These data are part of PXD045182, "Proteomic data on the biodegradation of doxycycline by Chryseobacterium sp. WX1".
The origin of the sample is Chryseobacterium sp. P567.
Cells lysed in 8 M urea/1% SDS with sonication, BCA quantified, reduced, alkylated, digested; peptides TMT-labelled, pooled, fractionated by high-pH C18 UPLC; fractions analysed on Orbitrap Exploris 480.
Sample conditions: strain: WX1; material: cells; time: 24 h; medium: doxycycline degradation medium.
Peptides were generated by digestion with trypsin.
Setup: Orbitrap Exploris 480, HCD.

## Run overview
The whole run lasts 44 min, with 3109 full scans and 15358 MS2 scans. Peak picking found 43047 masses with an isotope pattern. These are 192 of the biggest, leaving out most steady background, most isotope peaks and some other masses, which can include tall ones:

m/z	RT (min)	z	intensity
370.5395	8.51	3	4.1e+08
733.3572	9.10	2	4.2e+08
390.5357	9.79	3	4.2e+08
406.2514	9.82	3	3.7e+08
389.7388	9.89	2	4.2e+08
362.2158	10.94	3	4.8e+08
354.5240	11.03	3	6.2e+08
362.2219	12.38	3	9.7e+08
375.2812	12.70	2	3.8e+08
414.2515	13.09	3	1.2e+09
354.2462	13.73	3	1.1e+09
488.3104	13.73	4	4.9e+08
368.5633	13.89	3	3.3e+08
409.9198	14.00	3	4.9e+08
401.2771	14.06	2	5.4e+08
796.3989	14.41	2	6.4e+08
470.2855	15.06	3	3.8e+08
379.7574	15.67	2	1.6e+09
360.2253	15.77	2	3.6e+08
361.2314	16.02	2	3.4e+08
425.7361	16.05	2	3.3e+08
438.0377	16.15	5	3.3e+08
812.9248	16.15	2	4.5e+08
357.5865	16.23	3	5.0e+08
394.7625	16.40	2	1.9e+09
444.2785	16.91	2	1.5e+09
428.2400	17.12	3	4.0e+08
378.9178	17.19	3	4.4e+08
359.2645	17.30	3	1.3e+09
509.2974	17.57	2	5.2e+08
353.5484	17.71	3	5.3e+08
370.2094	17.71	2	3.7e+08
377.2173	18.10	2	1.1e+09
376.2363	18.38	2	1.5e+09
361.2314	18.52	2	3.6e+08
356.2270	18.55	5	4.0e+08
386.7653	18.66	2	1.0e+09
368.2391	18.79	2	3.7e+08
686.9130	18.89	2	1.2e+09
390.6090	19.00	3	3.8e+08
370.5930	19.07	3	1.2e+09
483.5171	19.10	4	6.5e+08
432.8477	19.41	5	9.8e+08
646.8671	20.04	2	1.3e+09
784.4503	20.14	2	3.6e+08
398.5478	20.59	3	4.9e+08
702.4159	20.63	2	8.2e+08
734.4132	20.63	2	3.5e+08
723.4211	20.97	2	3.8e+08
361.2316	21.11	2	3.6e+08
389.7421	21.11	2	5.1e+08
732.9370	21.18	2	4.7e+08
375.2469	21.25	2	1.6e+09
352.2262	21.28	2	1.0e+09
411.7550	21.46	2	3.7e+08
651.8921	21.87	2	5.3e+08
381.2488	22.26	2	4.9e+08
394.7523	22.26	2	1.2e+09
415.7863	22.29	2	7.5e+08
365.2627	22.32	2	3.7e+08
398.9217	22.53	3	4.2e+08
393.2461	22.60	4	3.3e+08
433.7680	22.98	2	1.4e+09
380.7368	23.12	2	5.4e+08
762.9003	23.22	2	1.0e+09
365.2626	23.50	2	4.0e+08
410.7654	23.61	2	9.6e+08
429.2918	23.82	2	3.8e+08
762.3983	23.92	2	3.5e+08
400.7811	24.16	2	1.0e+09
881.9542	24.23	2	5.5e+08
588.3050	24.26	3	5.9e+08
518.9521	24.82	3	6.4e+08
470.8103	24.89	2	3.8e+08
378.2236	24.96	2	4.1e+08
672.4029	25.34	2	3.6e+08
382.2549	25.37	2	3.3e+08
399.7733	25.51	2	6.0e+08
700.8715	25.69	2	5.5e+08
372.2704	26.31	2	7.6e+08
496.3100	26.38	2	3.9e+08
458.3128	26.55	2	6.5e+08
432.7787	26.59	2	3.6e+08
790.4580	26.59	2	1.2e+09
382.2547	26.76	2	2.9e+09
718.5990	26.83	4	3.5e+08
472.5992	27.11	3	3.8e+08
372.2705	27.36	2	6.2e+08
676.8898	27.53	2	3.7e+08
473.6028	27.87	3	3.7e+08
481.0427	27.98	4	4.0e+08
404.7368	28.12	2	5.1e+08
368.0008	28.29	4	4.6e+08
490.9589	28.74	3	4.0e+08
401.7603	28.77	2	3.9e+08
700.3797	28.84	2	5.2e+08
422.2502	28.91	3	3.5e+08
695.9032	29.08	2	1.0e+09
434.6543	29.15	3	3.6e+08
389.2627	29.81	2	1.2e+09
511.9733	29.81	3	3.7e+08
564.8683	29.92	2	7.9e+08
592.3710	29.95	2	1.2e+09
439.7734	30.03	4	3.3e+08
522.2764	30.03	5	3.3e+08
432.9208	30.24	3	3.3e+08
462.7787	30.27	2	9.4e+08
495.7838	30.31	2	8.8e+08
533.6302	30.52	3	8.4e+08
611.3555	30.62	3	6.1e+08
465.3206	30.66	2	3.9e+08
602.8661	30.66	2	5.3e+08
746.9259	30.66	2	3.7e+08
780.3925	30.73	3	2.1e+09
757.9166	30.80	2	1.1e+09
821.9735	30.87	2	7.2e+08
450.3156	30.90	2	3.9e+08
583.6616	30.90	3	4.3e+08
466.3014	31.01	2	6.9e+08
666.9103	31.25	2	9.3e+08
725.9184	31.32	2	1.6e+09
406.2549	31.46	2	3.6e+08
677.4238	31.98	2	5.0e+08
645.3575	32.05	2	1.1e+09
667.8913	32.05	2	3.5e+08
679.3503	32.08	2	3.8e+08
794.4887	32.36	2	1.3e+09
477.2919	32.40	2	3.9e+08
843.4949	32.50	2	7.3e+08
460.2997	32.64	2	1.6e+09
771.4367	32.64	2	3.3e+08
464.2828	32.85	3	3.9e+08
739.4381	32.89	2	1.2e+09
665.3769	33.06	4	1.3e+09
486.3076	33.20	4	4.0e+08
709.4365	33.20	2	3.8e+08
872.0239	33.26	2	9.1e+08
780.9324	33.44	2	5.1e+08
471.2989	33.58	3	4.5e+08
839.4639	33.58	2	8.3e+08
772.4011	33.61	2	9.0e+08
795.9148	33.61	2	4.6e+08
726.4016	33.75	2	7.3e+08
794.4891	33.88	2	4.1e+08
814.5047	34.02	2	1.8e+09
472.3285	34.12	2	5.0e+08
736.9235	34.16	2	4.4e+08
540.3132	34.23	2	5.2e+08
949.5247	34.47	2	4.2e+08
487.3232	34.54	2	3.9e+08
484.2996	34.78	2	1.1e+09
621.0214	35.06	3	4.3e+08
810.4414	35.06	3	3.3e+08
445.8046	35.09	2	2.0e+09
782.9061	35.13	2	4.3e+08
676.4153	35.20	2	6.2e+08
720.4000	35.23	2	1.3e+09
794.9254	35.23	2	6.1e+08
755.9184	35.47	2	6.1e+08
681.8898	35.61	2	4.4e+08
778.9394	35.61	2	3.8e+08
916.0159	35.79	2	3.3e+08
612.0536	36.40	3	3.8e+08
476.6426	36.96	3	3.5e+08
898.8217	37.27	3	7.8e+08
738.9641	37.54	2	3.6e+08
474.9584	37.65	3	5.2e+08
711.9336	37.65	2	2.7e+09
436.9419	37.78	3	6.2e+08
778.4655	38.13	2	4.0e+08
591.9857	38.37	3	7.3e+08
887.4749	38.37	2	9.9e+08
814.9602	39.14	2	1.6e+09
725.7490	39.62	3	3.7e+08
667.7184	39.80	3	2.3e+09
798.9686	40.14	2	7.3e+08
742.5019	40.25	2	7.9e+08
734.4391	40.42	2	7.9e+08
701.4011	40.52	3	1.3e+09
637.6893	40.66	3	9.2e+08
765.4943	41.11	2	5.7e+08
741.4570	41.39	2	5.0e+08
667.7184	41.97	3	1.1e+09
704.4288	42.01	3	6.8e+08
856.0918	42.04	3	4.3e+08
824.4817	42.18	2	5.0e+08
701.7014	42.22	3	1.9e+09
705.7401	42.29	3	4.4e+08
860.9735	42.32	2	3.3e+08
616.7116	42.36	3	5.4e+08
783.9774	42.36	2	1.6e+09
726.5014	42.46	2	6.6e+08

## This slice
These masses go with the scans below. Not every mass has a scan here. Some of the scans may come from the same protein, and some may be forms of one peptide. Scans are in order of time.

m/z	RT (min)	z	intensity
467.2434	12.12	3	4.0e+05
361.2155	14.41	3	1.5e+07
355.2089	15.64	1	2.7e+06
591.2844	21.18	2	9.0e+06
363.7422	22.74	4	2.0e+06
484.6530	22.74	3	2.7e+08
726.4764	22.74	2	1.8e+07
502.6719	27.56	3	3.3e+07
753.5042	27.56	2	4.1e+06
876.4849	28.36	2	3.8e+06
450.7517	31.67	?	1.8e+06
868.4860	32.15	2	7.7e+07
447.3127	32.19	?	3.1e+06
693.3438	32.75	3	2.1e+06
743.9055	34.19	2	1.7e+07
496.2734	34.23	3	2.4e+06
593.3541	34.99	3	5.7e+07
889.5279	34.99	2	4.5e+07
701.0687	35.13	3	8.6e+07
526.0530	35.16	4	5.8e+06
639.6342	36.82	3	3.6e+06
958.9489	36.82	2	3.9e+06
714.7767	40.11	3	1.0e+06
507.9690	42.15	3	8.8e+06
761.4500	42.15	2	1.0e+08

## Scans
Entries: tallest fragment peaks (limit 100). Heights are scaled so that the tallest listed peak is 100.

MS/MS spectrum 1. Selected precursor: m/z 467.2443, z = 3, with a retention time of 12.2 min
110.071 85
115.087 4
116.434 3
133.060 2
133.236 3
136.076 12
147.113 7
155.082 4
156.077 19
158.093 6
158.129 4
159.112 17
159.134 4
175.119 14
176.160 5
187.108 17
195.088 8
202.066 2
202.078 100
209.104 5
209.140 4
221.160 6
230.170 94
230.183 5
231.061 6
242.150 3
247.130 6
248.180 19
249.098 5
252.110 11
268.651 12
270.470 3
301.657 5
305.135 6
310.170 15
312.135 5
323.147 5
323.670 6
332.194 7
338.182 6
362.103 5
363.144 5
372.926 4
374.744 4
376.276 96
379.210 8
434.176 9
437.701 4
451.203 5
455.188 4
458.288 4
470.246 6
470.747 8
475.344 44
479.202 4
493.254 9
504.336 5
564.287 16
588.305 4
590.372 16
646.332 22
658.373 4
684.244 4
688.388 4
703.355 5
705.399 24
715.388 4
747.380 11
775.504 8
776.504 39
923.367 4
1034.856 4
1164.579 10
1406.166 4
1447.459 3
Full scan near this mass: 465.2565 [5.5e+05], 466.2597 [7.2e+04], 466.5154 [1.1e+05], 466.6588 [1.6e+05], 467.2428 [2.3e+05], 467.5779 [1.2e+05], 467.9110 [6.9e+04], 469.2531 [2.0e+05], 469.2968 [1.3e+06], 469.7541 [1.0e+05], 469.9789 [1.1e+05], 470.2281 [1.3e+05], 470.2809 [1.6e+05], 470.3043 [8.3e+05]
Candidates:
- IQHNAMDDVK[TMT6plex], high
Assigned peaks: y1 at 376.28, y2 at 475.34, y3 at 590.37, y4 at 705.40, b2 at 242.15, b3 at 379.21, b4 at 493.25, b4^2+ at 247.13, b5 at 564.29, internal HNA at 323.15, internal MDD at 362.10, internal QHNA at 451.20, imm. H at 110.07, tag ion at 230.17

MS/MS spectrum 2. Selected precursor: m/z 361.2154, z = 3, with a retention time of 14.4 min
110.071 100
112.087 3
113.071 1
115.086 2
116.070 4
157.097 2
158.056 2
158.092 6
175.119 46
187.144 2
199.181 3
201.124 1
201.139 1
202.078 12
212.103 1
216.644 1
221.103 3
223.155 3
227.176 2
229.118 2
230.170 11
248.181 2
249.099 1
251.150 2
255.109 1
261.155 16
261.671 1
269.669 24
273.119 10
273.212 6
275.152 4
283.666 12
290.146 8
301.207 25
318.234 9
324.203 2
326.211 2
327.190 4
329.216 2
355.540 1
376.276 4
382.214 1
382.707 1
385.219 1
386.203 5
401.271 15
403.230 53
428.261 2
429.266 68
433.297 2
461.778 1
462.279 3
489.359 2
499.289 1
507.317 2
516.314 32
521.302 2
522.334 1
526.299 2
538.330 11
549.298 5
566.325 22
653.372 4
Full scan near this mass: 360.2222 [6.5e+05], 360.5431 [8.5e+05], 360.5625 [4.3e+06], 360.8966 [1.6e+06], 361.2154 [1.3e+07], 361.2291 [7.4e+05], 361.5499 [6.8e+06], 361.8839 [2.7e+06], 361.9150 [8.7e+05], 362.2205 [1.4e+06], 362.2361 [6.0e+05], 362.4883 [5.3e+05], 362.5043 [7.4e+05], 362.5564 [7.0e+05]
Candidates:
- [TMT6plex]-AQHILDR, high
Assigned peaks: y1 at 175.12, y2 at 290.15, y3 at 403.23, y4 at 516.31, y5 at 653.37, y5^2+ at 327.19, b1 at 301.21, b2 at 429.27, b3 at 566.33, b3^2+ at 283.67, y1-NH3 at 158.09, y2-NH3 at 273.12, y3-H2O at 385.22, y3-NH3 at 386.20, y4-NH3 at 499.29, y6-H2O^2+ at 382.21, y6-NH3^2+ at 382.71, b3-NH3 at 549.30, b3-NH3^2+ at 275.15, a1 at 273.21, a2 at 401.27, a3 at 538.33, precursor-NH3^3+ at 355.54, internal IL-CO at 199.18, internal LD-CO at 201.12, internal HI-CO at 223.16, internal IL at 227.18, internal LD at 229.12, internal HI at 251.15, imm. H at 110.07, imm. R-NH3 at 112.09, tag ion at 230.17

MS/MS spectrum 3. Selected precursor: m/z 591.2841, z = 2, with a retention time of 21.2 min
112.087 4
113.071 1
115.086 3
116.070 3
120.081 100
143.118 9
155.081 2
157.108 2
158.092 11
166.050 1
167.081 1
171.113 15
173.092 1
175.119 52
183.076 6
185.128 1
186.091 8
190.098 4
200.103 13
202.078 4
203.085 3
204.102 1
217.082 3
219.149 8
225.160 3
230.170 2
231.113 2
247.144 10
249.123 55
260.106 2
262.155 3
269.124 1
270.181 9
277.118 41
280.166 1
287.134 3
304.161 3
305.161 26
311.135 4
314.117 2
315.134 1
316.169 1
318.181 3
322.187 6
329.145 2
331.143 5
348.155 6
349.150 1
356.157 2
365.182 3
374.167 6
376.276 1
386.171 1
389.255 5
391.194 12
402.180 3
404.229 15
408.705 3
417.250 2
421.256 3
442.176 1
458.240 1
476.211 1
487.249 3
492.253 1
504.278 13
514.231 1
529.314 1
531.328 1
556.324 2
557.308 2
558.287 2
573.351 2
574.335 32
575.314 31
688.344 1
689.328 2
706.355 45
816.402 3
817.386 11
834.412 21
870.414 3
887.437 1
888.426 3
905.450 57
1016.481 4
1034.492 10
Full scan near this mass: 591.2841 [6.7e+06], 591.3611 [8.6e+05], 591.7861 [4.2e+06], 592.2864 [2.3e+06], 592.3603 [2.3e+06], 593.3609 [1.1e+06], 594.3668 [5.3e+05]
Candidates:
- FEAQMALSER, high
Assigned peaks: y1 at 175.12, y2 at 304.16, y3 at 391.19, y4 at 504.28, y5 at 575.31, y6 at 706.36, y7 at 834.41, y8 at 905.45, y9 at 1034.49, b2 at 277.12, b3 at 348.16, b4 at 476.21, y1-H2O at 157.11, y1-NH3 at 158.09, y2-NH3 at 287.13, y3-NH3 at 374.17, y4-NH3 at 487.25, y5-H2O at 557.31, y5-NH3 at 558.29, y6-H2O at 688.34, y6-NH3 at 689.33, y7-H2O at 816.40, y7-NH3 at 817.39, y7-H2O^2+ at 408.71, y8-H2O at 887.44, y8-NH3 at 888.43, y9-H2O at 1016.48, a2 at 249.12, internal AL at 185.13, internal AQ at 200.10, internal MA at 203.09, internal SE at 217.08, internal QM at 260.11, internal EAQ-H2O at 311.14, internal MAL at 316.17, internal EAQ at 329.15, internal AQM at 331.14, internal AQMA at 402.18, imm. R-NH3 at 112.09, imm. F at 120.08

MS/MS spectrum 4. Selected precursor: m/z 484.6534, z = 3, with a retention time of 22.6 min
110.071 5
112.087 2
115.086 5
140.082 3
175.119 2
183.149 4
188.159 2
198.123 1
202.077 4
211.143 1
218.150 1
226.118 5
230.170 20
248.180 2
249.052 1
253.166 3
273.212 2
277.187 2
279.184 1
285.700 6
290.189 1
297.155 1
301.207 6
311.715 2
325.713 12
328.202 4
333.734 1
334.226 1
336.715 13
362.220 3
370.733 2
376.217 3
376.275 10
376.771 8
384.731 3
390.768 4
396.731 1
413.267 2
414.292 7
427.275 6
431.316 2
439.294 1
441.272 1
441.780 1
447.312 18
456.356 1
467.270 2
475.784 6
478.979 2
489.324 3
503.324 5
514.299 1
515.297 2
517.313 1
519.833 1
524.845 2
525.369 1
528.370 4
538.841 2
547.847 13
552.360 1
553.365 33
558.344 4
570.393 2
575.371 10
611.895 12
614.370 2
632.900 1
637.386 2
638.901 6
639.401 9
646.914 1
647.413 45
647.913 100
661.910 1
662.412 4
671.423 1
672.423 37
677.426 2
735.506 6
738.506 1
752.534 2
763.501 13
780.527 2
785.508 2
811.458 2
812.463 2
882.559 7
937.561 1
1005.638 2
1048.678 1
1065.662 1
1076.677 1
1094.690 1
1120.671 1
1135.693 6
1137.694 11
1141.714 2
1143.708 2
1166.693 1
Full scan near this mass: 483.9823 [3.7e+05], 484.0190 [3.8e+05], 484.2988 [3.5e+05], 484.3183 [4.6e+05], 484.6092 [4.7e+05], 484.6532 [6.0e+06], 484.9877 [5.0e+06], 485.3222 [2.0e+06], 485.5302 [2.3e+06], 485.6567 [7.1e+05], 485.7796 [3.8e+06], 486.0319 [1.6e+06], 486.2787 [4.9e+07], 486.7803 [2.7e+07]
Candidates:
- [TMT6plex]-ALRPLPQAK[TMT6plex], high
Assigned peaks: y1 at 376.28, y2 at 447.31, y3 at 575.37, y4 at 672.42, y4^2+ at 336.72, y5 at 785.51, y6 at 882.56, y6^2+ at 441.78, y7^2+ at 519.83, b1 at 301.21, b2 at 414.29, b3 at 570.39, b3^2+ at 285.70, b4^2+ at 334.23, b5 at 780.53, b5^2+ at 390.77, b6^2+ at 439.29, b7 at 1005.64, b7^2+ at 503.32, b8 at 1076.68, b8^2+ at 538.84, y3-NH3 at 558.34, y4-NH3^2+ at 328.20, b3-NH3 at 553.37, b3-NH3^2+ at 277.19, b4-NH3^2+ at 325.71, b5-NH3 at 763.50, a1 at 273.21, a5 at 752.53, a8 at 1048.68, precursor-NH3^3+ at 478.98, internal PQA at 297.16, imm. R-NH3 at 112.09, tag ion at 230.17

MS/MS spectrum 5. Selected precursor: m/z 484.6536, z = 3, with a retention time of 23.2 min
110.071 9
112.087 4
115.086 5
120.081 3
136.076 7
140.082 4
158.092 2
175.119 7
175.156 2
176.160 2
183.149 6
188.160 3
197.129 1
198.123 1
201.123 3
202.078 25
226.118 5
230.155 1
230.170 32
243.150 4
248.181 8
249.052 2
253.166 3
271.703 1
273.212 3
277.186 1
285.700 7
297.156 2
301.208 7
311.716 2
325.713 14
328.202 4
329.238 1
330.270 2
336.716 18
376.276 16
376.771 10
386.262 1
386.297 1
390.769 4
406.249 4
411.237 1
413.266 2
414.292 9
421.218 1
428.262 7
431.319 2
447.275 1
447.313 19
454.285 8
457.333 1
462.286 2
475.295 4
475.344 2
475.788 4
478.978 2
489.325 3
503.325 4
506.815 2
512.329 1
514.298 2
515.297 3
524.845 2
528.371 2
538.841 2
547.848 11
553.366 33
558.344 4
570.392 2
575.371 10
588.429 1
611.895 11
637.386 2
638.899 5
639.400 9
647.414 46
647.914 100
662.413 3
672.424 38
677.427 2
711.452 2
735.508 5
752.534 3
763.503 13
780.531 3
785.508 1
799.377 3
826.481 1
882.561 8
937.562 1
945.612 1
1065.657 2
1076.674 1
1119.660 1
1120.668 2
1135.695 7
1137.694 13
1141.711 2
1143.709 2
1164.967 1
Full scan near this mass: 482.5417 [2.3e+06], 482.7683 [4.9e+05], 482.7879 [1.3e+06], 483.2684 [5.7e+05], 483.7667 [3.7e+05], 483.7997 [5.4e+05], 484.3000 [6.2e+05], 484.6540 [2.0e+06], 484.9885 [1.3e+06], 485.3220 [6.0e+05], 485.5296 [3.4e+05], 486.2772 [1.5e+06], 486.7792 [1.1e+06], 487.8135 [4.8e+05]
Same precursor as scan 4. Recurring here: that scan's b8^2+, y1, y2, y3, y4, y4^2+, y5 and y6.
Candidates:
- [TMT6plex]-ALRPLPQAK[TMT6plex], high
Assigned peaks: y1 at 376.28, y2 at 447.31, y3 at 575.37, y4 at 672.42, y4^2+ at 336.72, y5 at 785.51, y6 at 882.56, b1 at 301.21, b2 at 414.29, b3 at 570.39, b3^2+ at 285.70, b5 at 780.53, b5^2+ at 390.77, b7^2+ at 503.33, b8 at 1076.67, b8^2+ at 538.84, y3-NH3 at 558.34, y4-NH3^2+ at 328.20, b3-NH3 at 553.37, b3-NH3^2+ at 277.19, b4-NH3^2+ at 325.71, b5-NH3 at 763.50, a1 at 273.21, a2 at 386.30, a5 at 752.53, precursor-NH3^3+ at 478.98, internal PQA at 297.16, imm. R-NH3 at 112.09, tag ion at 230.17

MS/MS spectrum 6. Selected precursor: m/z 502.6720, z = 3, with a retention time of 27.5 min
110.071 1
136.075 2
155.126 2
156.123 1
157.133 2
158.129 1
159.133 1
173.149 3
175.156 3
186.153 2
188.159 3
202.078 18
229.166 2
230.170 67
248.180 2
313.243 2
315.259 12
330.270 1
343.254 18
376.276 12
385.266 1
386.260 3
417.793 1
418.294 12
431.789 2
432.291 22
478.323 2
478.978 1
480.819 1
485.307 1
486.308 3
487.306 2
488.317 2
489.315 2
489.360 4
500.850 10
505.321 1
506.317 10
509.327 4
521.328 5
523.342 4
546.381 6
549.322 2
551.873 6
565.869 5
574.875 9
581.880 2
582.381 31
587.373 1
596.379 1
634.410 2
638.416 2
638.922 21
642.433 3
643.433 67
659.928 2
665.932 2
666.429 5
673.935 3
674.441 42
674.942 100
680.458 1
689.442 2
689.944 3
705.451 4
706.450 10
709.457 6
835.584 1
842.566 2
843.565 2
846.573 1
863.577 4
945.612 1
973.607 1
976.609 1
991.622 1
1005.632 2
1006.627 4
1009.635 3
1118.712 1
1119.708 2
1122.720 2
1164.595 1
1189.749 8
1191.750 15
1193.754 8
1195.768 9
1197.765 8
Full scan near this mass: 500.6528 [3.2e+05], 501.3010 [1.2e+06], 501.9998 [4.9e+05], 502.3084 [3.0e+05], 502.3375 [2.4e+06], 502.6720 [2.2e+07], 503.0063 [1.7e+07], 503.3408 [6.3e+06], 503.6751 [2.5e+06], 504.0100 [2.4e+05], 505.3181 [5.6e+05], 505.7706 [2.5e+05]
Candidates:
- [TMT6plex]-IYK[TMT6plex]PGLK[TMT6plex], high
Assigned peaks: y1 at 376.28, y2 at 489.36, y3 at 546.38, y4 at 643.43, y5^2+ at 500.85, y6^2+ at 582.38, b1 at 343.25, b2 at 506.32, b3 at 863.58, b3^2+ at 432.29, b4^2+ at 480.82, b5^2+ at 509.33, b6^2+ at 565.87, a1 at 315.26, a2 at 478.32, a3 at 835.58, imm. Y at 136.08, tag ion at 230.17

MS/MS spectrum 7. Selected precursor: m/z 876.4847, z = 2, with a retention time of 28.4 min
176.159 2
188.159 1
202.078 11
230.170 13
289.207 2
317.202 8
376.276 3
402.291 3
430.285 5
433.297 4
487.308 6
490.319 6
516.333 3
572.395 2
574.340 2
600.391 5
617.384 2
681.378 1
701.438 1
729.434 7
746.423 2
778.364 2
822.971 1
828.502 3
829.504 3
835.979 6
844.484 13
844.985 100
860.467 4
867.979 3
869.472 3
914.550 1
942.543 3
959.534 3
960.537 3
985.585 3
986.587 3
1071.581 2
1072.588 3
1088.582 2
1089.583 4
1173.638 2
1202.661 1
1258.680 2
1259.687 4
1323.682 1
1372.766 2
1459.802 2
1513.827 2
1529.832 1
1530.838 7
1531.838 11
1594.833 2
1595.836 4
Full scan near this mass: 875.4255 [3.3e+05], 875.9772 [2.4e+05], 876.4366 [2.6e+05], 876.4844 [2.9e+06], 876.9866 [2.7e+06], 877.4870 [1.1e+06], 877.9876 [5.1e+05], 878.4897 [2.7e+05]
Candidates:
- [TMT6plex]-SIGIEVNETM[Oxidation]GK[TMT6plex], high
Assigned peaks: y1 at 376.28, y2 at 433.30, y4 at 681.38, b1 at 317.20, b2 at 430.29, b3 at 487.31, b4 at 600.39, b5 at 729.43, b6 at 828.50, b7 at 942.54, b8 at 1071.58, y3-CH4SO at 516.33, y4-CH4SO at 617.38, y5-CH4SO at 746.42, y6-CH4SO at 860.47, y7-CH4SO at 959.53, y8-CH4SO at 1088.58, y10-CH4SO at 1258.68, a1 at 289.21, a2 at 402.29, a4 at 572.40, a5 at 701.44, a7 at 914.55, precursor-CH4SO^2+ at 844.48, tag ion at 230.17, b6 13C at 829.50, b8 13C at 1072.59

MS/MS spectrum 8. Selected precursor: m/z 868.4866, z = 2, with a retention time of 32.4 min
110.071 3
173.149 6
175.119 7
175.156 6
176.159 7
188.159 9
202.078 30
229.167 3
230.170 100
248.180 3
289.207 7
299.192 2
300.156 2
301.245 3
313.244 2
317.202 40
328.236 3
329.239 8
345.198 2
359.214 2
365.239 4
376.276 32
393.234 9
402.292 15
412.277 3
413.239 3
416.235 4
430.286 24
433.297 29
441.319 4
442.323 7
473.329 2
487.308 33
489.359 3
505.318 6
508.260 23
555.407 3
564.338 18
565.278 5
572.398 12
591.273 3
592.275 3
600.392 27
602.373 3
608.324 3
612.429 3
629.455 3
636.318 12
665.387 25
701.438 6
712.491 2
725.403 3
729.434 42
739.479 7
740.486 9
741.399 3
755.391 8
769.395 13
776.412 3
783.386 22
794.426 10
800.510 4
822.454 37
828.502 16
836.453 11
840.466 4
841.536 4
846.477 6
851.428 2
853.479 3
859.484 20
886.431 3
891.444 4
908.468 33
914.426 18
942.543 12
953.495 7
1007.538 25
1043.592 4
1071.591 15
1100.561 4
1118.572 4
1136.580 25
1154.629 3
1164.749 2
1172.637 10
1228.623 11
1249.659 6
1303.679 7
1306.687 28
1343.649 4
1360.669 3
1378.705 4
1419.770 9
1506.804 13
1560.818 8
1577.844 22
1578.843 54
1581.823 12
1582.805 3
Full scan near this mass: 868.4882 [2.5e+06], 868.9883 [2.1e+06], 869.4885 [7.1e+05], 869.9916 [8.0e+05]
Against scan 7, this peptide measures about 16.00 Da lighter. The peaks in common include scan 7's b3, b4, b5, b6, b7, b8, y1 and y2. Shifted by that mass: that scan's y4 to 665.39.
Candidates:
- [TMT6plex]-SIGIEVNETMGK[TMT6plex], high
Assigned peaks: y1 at 376.28, y2 at 433.30, y3 at 564.34, y4 at 665.39, y5 at 794.43, y6 at 908.47, y7 at 1007.54, y8 at 1136.58, y9 at 1249.66, y10 at 1306.69, y11 at 1419.77, b1 at 317.20, b2 at 430.29, b3 at 487.31, b4 at 600.39, b5 at 729.43, b6 at 828.50, b7 at 942.54, b8 at 1071.59, b9 at 1172.64, b10 at 1303.68, y5-H2O at 776.41, y6-NH3 at 891.44, y8-H2O at 1118.57, b2-H2O at 412.28, b9-H2O at 1154.63, a1 at 289.21, a2 at 402.29, a4 at 572.40, a5 at 701.44, a6 at 800.51, a8 at 1043.59, precursor-H2O^2+ at 859.48, internal GIE at 300.16, internal IGIE at 413.24, tag ion at 230.17

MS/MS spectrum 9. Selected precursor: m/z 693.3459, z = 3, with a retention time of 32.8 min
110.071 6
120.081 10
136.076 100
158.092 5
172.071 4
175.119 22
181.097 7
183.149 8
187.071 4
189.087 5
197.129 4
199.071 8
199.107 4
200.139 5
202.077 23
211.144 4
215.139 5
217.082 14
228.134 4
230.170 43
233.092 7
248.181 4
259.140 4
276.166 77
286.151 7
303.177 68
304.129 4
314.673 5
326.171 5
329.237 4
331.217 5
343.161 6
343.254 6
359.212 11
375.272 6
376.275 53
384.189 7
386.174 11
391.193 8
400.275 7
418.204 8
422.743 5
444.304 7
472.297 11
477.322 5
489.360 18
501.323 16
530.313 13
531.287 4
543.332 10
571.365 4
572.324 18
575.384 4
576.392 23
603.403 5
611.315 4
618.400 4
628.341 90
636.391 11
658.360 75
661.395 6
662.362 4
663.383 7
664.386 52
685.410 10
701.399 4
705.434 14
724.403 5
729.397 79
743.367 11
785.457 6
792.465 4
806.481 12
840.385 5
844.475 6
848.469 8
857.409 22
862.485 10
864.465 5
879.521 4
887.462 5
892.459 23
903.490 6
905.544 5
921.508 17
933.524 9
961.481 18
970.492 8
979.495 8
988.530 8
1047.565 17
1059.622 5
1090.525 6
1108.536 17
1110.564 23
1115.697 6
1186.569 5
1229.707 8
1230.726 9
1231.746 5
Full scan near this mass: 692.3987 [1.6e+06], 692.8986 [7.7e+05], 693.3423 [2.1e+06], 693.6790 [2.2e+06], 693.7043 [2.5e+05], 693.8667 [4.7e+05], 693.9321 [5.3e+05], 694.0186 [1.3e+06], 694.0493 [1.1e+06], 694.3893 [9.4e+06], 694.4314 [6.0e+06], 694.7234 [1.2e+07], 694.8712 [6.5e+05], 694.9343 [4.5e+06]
Candidates:
- [TMT6plex]-EIAN[Deamidated]AYSELNDPIDQR, high
Assigned peaks: y1 at 175.12, y2 at 303.18, y3 at 418.20, y4 at 531.29, y5 at 628.34, y5^2+ at 314.67, y6 at 743.37, y7 at 857.41, y8 at 970.49, y10 at 1186.57, b1 at 359.21, b2 at 472.30, b3 at 543.33, b4 at 658.36, b5 at 729.40, b6 at 892.46, b7 at 979.50, b8 at 1108.54, y1-NH3 at 158.09, y2-NH3 at 286.15, y5-NH3 at 611.32, y7-NH3 at 840.39, b7-H2O at 961.48, b8-H2O at 1090.53, a1 at 331.22, a2 at 444.30, a5 at 701.40, a6 at 864.47, internal PI-CO at 183.15, internal AN[Deamidated] at 187.07, internal SE-CO at 189.09, internal SE-H2O at 199.07, internal LN-CO at 200.14, internal PI at 211.14, internal SE at 217.08, internal LN at 228.13, internal DPI at 326.17, internal LND at 343.16, imm. Y at 136.08, tag ion at 230.17

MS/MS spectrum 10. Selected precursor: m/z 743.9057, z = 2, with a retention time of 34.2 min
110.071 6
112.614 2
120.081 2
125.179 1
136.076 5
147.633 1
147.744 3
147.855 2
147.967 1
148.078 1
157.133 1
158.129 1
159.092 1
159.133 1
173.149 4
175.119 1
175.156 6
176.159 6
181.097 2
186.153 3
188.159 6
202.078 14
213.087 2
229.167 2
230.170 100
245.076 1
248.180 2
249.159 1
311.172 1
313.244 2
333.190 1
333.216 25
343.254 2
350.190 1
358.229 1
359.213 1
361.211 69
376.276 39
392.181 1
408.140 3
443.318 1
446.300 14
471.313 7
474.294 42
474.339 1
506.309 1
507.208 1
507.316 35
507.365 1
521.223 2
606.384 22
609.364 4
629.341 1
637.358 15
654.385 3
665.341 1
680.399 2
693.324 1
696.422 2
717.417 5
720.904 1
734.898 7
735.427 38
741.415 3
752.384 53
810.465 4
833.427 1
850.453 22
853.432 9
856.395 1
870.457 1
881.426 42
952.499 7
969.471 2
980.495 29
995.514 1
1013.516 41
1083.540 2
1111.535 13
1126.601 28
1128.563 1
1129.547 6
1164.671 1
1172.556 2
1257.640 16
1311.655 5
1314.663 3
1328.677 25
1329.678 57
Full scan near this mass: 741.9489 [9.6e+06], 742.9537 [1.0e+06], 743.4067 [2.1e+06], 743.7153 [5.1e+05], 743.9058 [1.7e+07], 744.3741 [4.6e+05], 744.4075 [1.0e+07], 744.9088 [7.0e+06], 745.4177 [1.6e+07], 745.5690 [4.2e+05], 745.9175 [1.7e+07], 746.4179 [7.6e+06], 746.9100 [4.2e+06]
Candidates:
- [TMT6plex]-MIYDEVMK[TMT6plex], high
Assigned peaks: y1 at 376.28, y2 at 507.32, y3 at 606.38, y4 at 735.43, y5 at 850.45, y6 at 1013.52, y7 at 1126.60, b1 at 361.21, b2 at 474.29, b3 at 637.36, b4 at 752.38, b5 at 881.43, b6 at 980.50, b7 at 1111.54, y4-H2O at 717.42, y4-H2O^2+ at 359.21, y5-NH3 at 833.43, y6-H2O at 995.51, a1 at 333.22, a2 at 446.30, a3 at 609.36, a5 at 853.43, a6 at 952.50, a7 at 1083.54, precursor-H2O^2+ at 734.90, internal DE at 245.08, internal IYD at 392.18, internal YDE at 408.14, internal YDEV at 507.21, internal IYDE at 521.22, imm. Y at 136.08, tag ion at 230.17

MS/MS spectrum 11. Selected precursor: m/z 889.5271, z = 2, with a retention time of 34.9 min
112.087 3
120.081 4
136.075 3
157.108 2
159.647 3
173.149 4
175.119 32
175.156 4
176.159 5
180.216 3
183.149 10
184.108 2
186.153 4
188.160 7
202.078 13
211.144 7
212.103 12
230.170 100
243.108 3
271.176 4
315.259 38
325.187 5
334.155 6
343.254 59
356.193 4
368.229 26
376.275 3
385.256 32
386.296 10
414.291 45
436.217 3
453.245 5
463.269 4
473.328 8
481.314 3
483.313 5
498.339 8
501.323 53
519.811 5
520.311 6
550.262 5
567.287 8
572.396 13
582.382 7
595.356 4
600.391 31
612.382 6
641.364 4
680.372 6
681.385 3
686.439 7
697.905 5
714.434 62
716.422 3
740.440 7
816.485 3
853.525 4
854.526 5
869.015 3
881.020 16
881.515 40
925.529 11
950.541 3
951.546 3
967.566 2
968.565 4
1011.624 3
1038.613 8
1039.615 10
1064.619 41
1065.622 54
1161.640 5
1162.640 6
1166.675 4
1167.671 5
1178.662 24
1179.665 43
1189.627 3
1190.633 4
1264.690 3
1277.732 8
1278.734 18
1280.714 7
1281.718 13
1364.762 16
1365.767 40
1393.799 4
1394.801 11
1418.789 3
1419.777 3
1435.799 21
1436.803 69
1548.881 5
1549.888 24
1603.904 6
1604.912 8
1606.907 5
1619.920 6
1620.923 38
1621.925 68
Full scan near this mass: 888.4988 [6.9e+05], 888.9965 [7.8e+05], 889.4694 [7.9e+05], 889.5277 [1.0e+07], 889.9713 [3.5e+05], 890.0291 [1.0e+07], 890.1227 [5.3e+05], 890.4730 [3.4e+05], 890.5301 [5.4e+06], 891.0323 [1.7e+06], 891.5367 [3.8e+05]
Candidates:
- [TMT6plex]-LASVNPNLQNIPIR, high
Assigned peaks: y1 at 175.12, y3 at 385.26, y4 at 498.34, y5 at 612.38, y6 at 740.44, y7 at 853.53, y8 at 967.57, y9 at 1064.62, y10 at 1178.66, y11 at 1277.73, y12 at 1364.76, y13 at 1435.80, b1 at 343.25, b2 at 414.29, b3 at 501.32, b4 at 600.39, b5 at 714.43, b7 at 925.53, b8 at 1038.61, b9 at 1166.68, b10 at 1280.71, b11 at 1393.80, y1-H2O at 157.11, y2-NH3 at 271.18, y3-NH3 at 368.23, y4-NH3 at 481.31, y5-NH3 at 595.36, y8-NH3 at 950.54, y10-NH3 at 1161.64, b3-H2O at 483.31, b4-H2O at 582.38, a1 at 315.26, a2 at 386.30, a3 at 473.33, a4 at 572.40, a5 at 686.44, precursor-NH3^2+ at 881.02, internal IP-CO at 183.15, internal NP-CO at 184.11, internal IP at 211.14, internal NP at 212.10, internal QN at 243.11, internal PNL at 325.19, internal NLQ at 356.19, internal PNLQ at 453.25, internal PNLQN at 567.29, internal PNLQNI at 680.37, imm. R-NH3 at 112.09, tag ion at 230.17, y8-NH3 13C at 951.55, b8 13C at 1039.62, y9 13C at 1065.62, y10-NH3 13C at 1162.64

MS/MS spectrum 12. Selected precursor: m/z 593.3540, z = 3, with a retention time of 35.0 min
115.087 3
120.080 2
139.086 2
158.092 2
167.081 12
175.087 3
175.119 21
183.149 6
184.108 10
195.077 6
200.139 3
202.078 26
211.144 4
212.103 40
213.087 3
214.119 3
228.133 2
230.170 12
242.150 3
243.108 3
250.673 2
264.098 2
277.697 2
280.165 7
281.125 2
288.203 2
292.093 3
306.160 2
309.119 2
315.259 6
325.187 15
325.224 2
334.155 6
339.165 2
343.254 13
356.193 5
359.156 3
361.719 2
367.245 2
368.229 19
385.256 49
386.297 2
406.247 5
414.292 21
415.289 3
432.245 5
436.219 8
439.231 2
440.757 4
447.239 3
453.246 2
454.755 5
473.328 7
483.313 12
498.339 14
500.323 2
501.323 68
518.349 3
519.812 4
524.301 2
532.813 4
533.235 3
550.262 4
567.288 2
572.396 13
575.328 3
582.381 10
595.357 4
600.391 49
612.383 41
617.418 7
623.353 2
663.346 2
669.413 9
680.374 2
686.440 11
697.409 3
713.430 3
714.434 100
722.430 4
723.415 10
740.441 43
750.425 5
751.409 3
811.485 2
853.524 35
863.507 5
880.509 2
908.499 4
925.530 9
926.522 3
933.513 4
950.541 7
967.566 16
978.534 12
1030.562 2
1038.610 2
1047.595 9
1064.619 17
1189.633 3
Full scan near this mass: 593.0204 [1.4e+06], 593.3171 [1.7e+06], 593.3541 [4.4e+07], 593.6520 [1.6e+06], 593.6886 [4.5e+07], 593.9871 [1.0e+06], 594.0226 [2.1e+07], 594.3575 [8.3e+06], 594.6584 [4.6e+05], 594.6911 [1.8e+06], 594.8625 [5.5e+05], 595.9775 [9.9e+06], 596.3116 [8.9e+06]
Same neutral mass as scan 11, in a different charge state and at about the same time. Shared peaks include scan 11's y1, y3, y4, y5, y6, y7, y8 and y9.
Candidates:
- [TMT6plex]-LASVNPNLQNIPIR, high
Assigned peaks: y1 at 175.12, y2 at 288.20, y3 at 385.26, y4 at 498.34, y5 at 612.38, y6 at 740.44, y7 at 853.52, y8 at 967.57, y9 at 1064.62, y9^2+ at 532.81, b1 at 343.25, b2 at 414.29, b3 at 501.32, b4 at 600.39, b5 at 714.43, b6 at 811.49, b7 at 925.53, b8 at 1038.61, y1-NH3 at 158.09, y3-H2O at 367.25, y3-NH3 at 368.23, y5-NH3 at 595.36, y6-NH3 at 723.42, y8-NH3 at 950.54, y9-NH3 at 1047.60, y9-NH3^2+ at 524.30, b3-H2O at 483.31, b4-H2O at 582.38, b5-NH3 at 697.41, b7-NH3 at 908.50, a1 at 315.26, a2 at 386.30, a3 at 473.33, a4 at 572.40, a5 at 686.44, internal IP-CO at 183.15, internal NP-CO at 184.11, internal NL-CO at 200.14, internal IP at 211.14, internal NP at 212.10, internal VN at 214.12, internal NL at 228.13, internal LQ at 242.15, internal QN at 243.11, internal PNL at 325.19, internal NLQ at 356.19, internal NPNL at 439.23, internal PNLQ at 453.25, internal PNLQN at 567.29, internal PNLQNI at 680.37, tag ion at 230.17

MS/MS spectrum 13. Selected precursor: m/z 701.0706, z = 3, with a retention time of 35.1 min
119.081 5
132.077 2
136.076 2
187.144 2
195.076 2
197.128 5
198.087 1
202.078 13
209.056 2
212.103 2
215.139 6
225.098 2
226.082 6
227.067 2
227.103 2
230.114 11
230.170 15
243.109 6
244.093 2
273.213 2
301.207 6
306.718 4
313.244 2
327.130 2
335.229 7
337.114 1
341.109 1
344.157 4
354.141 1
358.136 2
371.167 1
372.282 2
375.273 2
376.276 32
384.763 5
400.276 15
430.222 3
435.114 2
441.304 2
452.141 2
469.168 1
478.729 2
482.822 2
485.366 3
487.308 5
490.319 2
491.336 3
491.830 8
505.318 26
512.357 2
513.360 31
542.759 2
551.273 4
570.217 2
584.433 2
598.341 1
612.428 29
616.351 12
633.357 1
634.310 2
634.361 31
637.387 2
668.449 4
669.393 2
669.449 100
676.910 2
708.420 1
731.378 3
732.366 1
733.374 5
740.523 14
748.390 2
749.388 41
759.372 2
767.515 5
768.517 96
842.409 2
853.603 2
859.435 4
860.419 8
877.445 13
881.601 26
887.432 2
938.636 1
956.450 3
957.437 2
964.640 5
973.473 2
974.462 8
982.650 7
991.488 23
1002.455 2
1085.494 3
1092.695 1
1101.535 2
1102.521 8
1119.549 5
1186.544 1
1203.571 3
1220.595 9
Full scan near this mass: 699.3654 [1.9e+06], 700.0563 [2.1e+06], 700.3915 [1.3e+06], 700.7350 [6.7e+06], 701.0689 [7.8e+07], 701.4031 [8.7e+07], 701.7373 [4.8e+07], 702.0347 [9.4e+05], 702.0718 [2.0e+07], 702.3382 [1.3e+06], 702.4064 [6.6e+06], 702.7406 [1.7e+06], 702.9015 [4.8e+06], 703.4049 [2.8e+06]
Candidates:
- [TMT6plex]-AVLVGVITQNQDEEK[TMT6plex], high
Assigned peaks: y1 at 376.28, y2 at 505.32, y3 at 634.36, y4 at 749.39, y5 at 877.45, y6 at 991.49, y7 at 1119.55, y8 at 1220.60, b1 at 301.21, b2 at 400.28, b3 at 513.36, b4 at 612.43, b5 at 669.45, b6 at 768.52, b7 at 881.60, b8 at 982.65, y2-H2O at 487.31, y3-H2O at 616.35, y4-H2O at 731.38, y4-NH3 at 732.37, y5-H2O at 859.44, y5-NH3 at 860.42, y5-H2O^2+ at 430.22, y6-H2O at 973.47, y6-NH3 at 974.46, y7-H2O at 1101.54, y7-NH3 at 1102.52, y7-H2O^2+ at 551.27, y8-NH3 at 1203.57, b8-H2O at 964.64, b9-H2O at 1092.70, a1 at 273.21, a2 at 372.28, a3 at 485.37, a4 at 584.43, a6 at 740.52, a7 at 853.60, internal IT-CO at 187.14, internal IT-H2O at 197.13, internal TQ-H2O at 212.10, internal IT at 215.14, internal TQ at 230.11, internal QN at 243.11, internal QD at 244.09, internal TQN at 344.16, internal NQD at 358.14, internal QNQ at 371.17, tag ion at 230.17

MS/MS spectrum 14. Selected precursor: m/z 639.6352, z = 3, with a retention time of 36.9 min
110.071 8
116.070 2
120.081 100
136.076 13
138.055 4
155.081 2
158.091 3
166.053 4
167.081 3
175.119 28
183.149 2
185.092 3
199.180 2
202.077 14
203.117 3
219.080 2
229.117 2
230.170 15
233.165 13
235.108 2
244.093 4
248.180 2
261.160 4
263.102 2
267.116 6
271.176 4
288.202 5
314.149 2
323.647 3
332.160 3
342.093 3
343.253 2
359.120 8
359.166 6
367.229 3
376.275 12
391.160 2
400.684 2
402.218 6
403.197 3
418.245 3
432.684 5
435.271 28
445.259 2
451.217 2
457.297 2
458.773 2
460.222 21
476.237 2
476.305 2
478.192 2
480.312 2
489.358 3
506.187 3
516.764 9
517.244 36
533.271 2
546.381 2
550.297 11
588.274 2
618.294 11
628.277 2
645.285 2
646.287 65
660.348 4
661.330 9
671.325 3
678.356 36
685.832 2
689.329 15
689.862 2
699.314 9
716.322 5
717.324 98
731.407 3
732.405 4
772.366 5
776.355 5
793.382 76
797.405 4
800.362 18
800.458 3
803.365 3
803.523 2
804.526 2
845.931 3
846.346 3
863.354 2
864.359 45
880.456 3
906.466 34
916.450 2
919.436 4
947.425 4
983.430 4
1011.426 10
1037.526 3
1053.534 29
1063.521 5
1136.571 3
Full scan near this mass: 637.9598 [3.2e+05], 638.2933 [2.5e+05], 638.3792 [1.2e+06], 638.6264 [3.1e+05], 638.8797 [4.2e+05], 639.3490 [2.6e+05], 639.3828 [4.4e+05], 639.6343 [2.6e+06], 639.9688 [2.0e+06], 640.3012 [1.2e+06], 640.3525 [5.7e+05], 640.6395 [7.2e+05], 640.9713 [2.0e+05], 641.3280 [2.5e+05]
Candidates:
- [TMT6plex]-GDDEAM[Oxidation]FIDQDFLR, high
Assigned peaks: y1 at 175.12, y2 at 288.20, y3 at 435.27, y4 at 550.30, y5 at 678.36, y6 at 793.38, y7 at 906.47, y8 at 1053.53, b2 at 402.22, b3 at 517.24, b4 at 646.29, b5 at 717.32, b6 at 864.36, b7 at 1011.43, y1-NH3 at 158.09, y2-NH3 at 271.18, y3-NH3 at 418.25, y4-NH3 at 533.27, y5-H2O at 660.35, y5-NH3 at 661.33, y6-NH3 at 776.36, y9-CH4SO at 1136.57, b4-H2O at 628.28, b5-H2O at 699.31, b6-CH4SO at 800.36, b6-H2O at 846.35, b7-CH4SO at 947.43, a4 at 618.29, a5 at 689.33, a7 at 983.43, internal AM[Oxidation] at 219.08, internal ID at 229.12, internal FI-CO at 233.17, internal DF-CO at 235.11, internal DQ at 244.09, internal FI at 261.16, internal DF at 263.10, internal DQD at 359.12, internal QDF at 391.16, internal DQDF at 506.19, imm. F at 120.08, tag ion at 230.17

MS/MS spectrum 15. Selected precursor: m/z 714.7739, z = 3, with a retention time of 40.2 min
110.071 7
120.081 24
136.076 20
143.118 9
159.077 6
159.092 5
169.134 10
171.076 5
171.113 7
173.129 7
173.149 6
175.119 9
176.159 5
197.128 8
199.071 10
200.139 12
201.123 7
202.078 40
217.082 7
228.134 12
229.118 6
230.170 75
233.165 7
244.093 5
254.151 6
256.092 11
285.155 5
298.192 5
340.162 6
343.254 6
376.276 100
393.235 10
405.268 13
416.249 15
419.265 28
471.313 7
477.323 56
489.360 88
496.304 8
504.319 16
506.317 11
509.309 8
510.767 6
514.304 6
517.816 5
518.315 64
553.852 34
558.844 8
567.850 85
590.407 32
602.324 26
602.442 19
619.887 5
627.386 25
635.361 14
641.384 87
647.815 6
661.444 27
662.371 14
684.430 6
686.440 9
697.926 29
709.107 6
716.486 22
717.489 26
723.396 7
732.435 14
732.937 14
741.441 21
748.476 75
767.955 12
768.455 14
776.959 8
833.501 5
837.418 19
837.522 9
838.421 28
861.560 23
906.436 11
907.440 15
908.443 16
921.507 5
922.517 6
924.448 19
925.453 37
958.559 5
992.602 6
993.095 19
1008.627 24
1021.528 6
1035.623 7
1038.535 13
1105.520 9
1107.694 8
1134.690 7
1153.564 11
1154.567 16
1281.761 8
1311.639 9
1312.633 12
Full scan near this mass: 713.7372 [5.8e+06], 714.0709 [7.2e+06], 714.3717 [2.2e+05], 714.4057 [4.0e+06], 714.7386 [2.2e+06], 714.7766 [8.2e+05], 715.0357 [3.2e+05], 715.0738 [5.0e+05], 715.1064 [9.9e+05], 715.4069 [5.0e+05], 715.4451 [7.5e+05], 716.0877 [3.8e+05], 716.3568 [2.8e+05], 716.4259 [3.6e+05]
Candidates:
- [TMT6plex]-SK[TMT6plex]YPTVFISALTK[TMT6plex], low
- [TMT6plex]-SK[TMT6plex]YPTVFISAITK[TMT6plex], low
The I/L forms fit the peaks equally well.
Assigned peaks, assuming the first: y1 at 376.28, y2 at 477.32, y3 at 590.41, y4 at 661.44, y5 at 748.48, y6 at 861.56, y7 at 1008.63, y8 at 1107.69, b3 at 837.52, b3^2+ at 419.27, b5 at 1035.62, b5^2+ at 518.32, b6 at 1134.69, b6^2+ at 567.85, b7 at 1281.76, b7^2+ at 641.38, b8^2+ at 697.93, b9^2+ at 741.44, b10^2+ at 776.96, b11^2+ at 833.50, y7-NH3^2+ at 496.30, b5-H2O^2+ at 509.31, b6-H2O^2+ at 558.84, b9-H2O^2+ at 732.44, b10-H2O^2+ at 767.96, precursor-NH3^3+ at 709.11, internal SA at 159.08, internal TV-CO at 173.13, internal TV at 201.12, imm. F at 120.08, imm. Y at 136.08, tag ion at 230.17, b9-H2O^2+ 13C at 732.94, b10-H2O^2+ 13C at 768.46

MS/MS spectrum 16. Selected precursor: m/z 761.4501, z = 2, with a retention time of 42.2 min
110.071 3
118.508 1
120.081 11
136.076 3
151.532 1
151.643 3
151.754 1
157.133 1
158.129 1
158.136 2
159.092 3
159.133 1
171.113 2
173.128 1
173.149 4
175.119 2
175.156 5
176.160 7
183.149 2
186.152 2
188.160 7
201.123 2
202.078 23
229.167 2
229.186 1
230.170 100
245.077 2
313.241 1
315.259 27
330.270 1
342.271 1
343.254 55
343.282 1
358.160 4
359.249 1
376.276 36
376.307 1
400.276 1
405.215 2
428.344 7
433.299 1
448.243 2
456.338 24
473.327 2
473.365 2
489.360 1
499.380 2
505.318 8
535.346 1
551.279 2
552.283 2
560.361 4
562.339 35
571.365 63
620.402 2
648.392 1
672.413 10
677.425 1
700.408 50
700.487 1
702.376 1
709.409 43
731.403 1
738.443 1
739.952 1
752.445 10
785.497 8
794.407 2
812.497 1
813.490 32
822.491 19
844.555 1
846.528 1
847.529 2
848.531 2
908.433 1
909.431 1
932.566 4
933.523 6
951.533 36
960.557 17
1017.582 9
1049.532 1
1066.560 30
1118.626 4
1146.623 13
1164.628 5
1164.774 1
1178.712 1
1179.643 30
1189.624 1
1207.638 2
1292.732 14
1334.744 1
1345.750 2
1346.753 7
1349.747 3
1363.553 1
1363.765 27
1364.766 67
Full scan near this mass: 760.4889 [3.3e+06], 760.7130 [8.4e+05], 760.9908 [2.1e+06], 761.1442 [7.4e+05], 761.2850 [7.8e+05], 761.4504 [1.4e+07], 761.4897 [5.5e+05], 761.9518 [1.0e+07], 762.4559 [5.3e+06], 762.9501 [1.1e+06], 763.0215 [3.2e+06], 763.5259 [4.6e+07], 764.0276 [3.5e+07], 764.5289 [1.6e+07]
Candidates:
- [TMT6plex]-LIDEIFGEK[TMT6plex], high
Assigned peaks: y1 at 376.28, y2 at 505.32, y3 at 562.34, y4 at 709.41, y5 at 822.49, y6 at 951.53, y7 at 1066.56, y8 at 1179.64, b1 at 343.25, b2 at 456.34, b3 at 571.37, b4 at 700.41, b5 at 813.49, b6 at 960.56, b7 at 1017.58, b8 at 1146.62, y1-NH3 at 359.25, y6-H2O at 933.52, y7-NH3 at 1049.53, a1 at 315.26, a2 at 428.34, a4 at 672.41, a5 at 785.50, a6 at 932.57, a8 at 1118.63, precursor-H2O^2+ at 752.45, internal DE at 245.08, internal IDE at 358.16, imm. F at 120.08, tag ion at 230.17

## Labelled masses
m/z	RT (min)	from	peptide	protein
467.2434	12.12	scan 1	IQHNAMDDVK[TMT6plex]	glgP
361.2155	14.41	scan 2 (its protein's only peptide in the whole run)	[TMT6plex]-AQHILDR	purA (rests on one peptide)
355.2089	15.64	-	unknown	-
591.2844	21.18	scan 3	FEAQMALSER	lysS
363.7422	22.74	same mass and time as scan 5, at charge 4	[TMT6plex]-ALRPLPQAK[TMT6plex]	lysS
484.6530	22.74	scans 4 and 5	[TMT6plex]-ALRPLPQAK[TMT6plex]	lysS
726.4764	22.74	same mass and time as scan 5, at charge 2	[TMT6plex]-ALRPLPQAK[TMT6plex]	lysS
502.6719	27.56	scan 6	[TMT6plex]-IYK[TMT6plex]PGLK[TMT6plex]	polA
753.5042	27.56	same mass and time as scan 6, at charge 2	[TMT6plex]-IYK[TMT6plex]PGLK[TMT6plex]	polA
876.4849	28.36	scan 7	[TMT6plex]-SIGIEVNETM[Oxidation]GK[TMT6plex]	lysS
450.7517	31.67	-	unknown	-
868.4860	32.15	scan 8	[TMT6plex]-SIGIEVNETMGK[TMT6plex]	lysS
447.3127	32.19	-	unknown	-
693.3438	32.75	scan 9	[TMT6plex]-EIAN[Deamidated]AYSELNDPIDQR	lysS
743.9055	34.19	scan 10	[TMT6plex]-MIYDEVMK[TMT6plex]	hflX
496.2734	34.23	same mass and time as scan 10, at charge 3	[TMT6plex]-MIYDEVMK[TMT6plex]	hflX
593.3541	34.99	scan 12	[TMT6plex]-LASVNPNLQNIPIR	polA
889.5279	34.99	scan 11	[TMT6plex]-LASVNPNLQNIPIR	polA
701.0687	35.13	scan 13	[TMT6plex]-AVLVGVITQNQDEEK[TMT6plex]	hflX
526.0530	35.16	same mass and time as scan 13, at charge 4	[TMT6plex]-AVLVGVITQNQDEEK[TMT6plex]	hflX
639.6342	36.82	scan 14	[TMT6plex]-GDDEAM[Oxidation]FIDQDFLR	lysS
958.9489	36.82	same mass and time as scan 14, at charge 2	[TMT6plex]-GDDEAM[Oxidation]FIDQDFLR	lysS
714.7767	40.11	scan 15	[TMT6plex]-SK[TMT6plex]YPTVFISALTK[TMT6plex] (I or L uncertain)	hflX
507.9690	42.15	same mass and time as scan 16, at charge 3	[TMT6plex]-LIDEIFGEK[TMT6plex]	lysS
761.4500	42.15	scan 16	[TMT6plex]-LIDEIFGEK[TMT6plex]	lysS

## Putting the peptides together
- Scans 3, 4, 5, 7, 8, 9, 14 and 16: 6 peptides of Lysine--tRNA ligase (lysS, A0A411DLS2, Chryseobacterium indologenes). These scans cover residues 135-143, 349-360, 363-371, 414-429 and 432-455 of its 565 residues.
- Scans 6, 11 and 12: 2 peptides of DNA polymerase I (polA, A0A411DN72, Chryseobacterium indologenes). These scans cover residues 153-159 and 685-698 of its 944 residues.
- Scans 10, 13 and 15: 3 peptides of GTPase HflX (hflX, A0A411DRP4, Chryseobacterium indologenes). These scans cover residues 12-26, 354-366 and 375-382 of its 407 residues.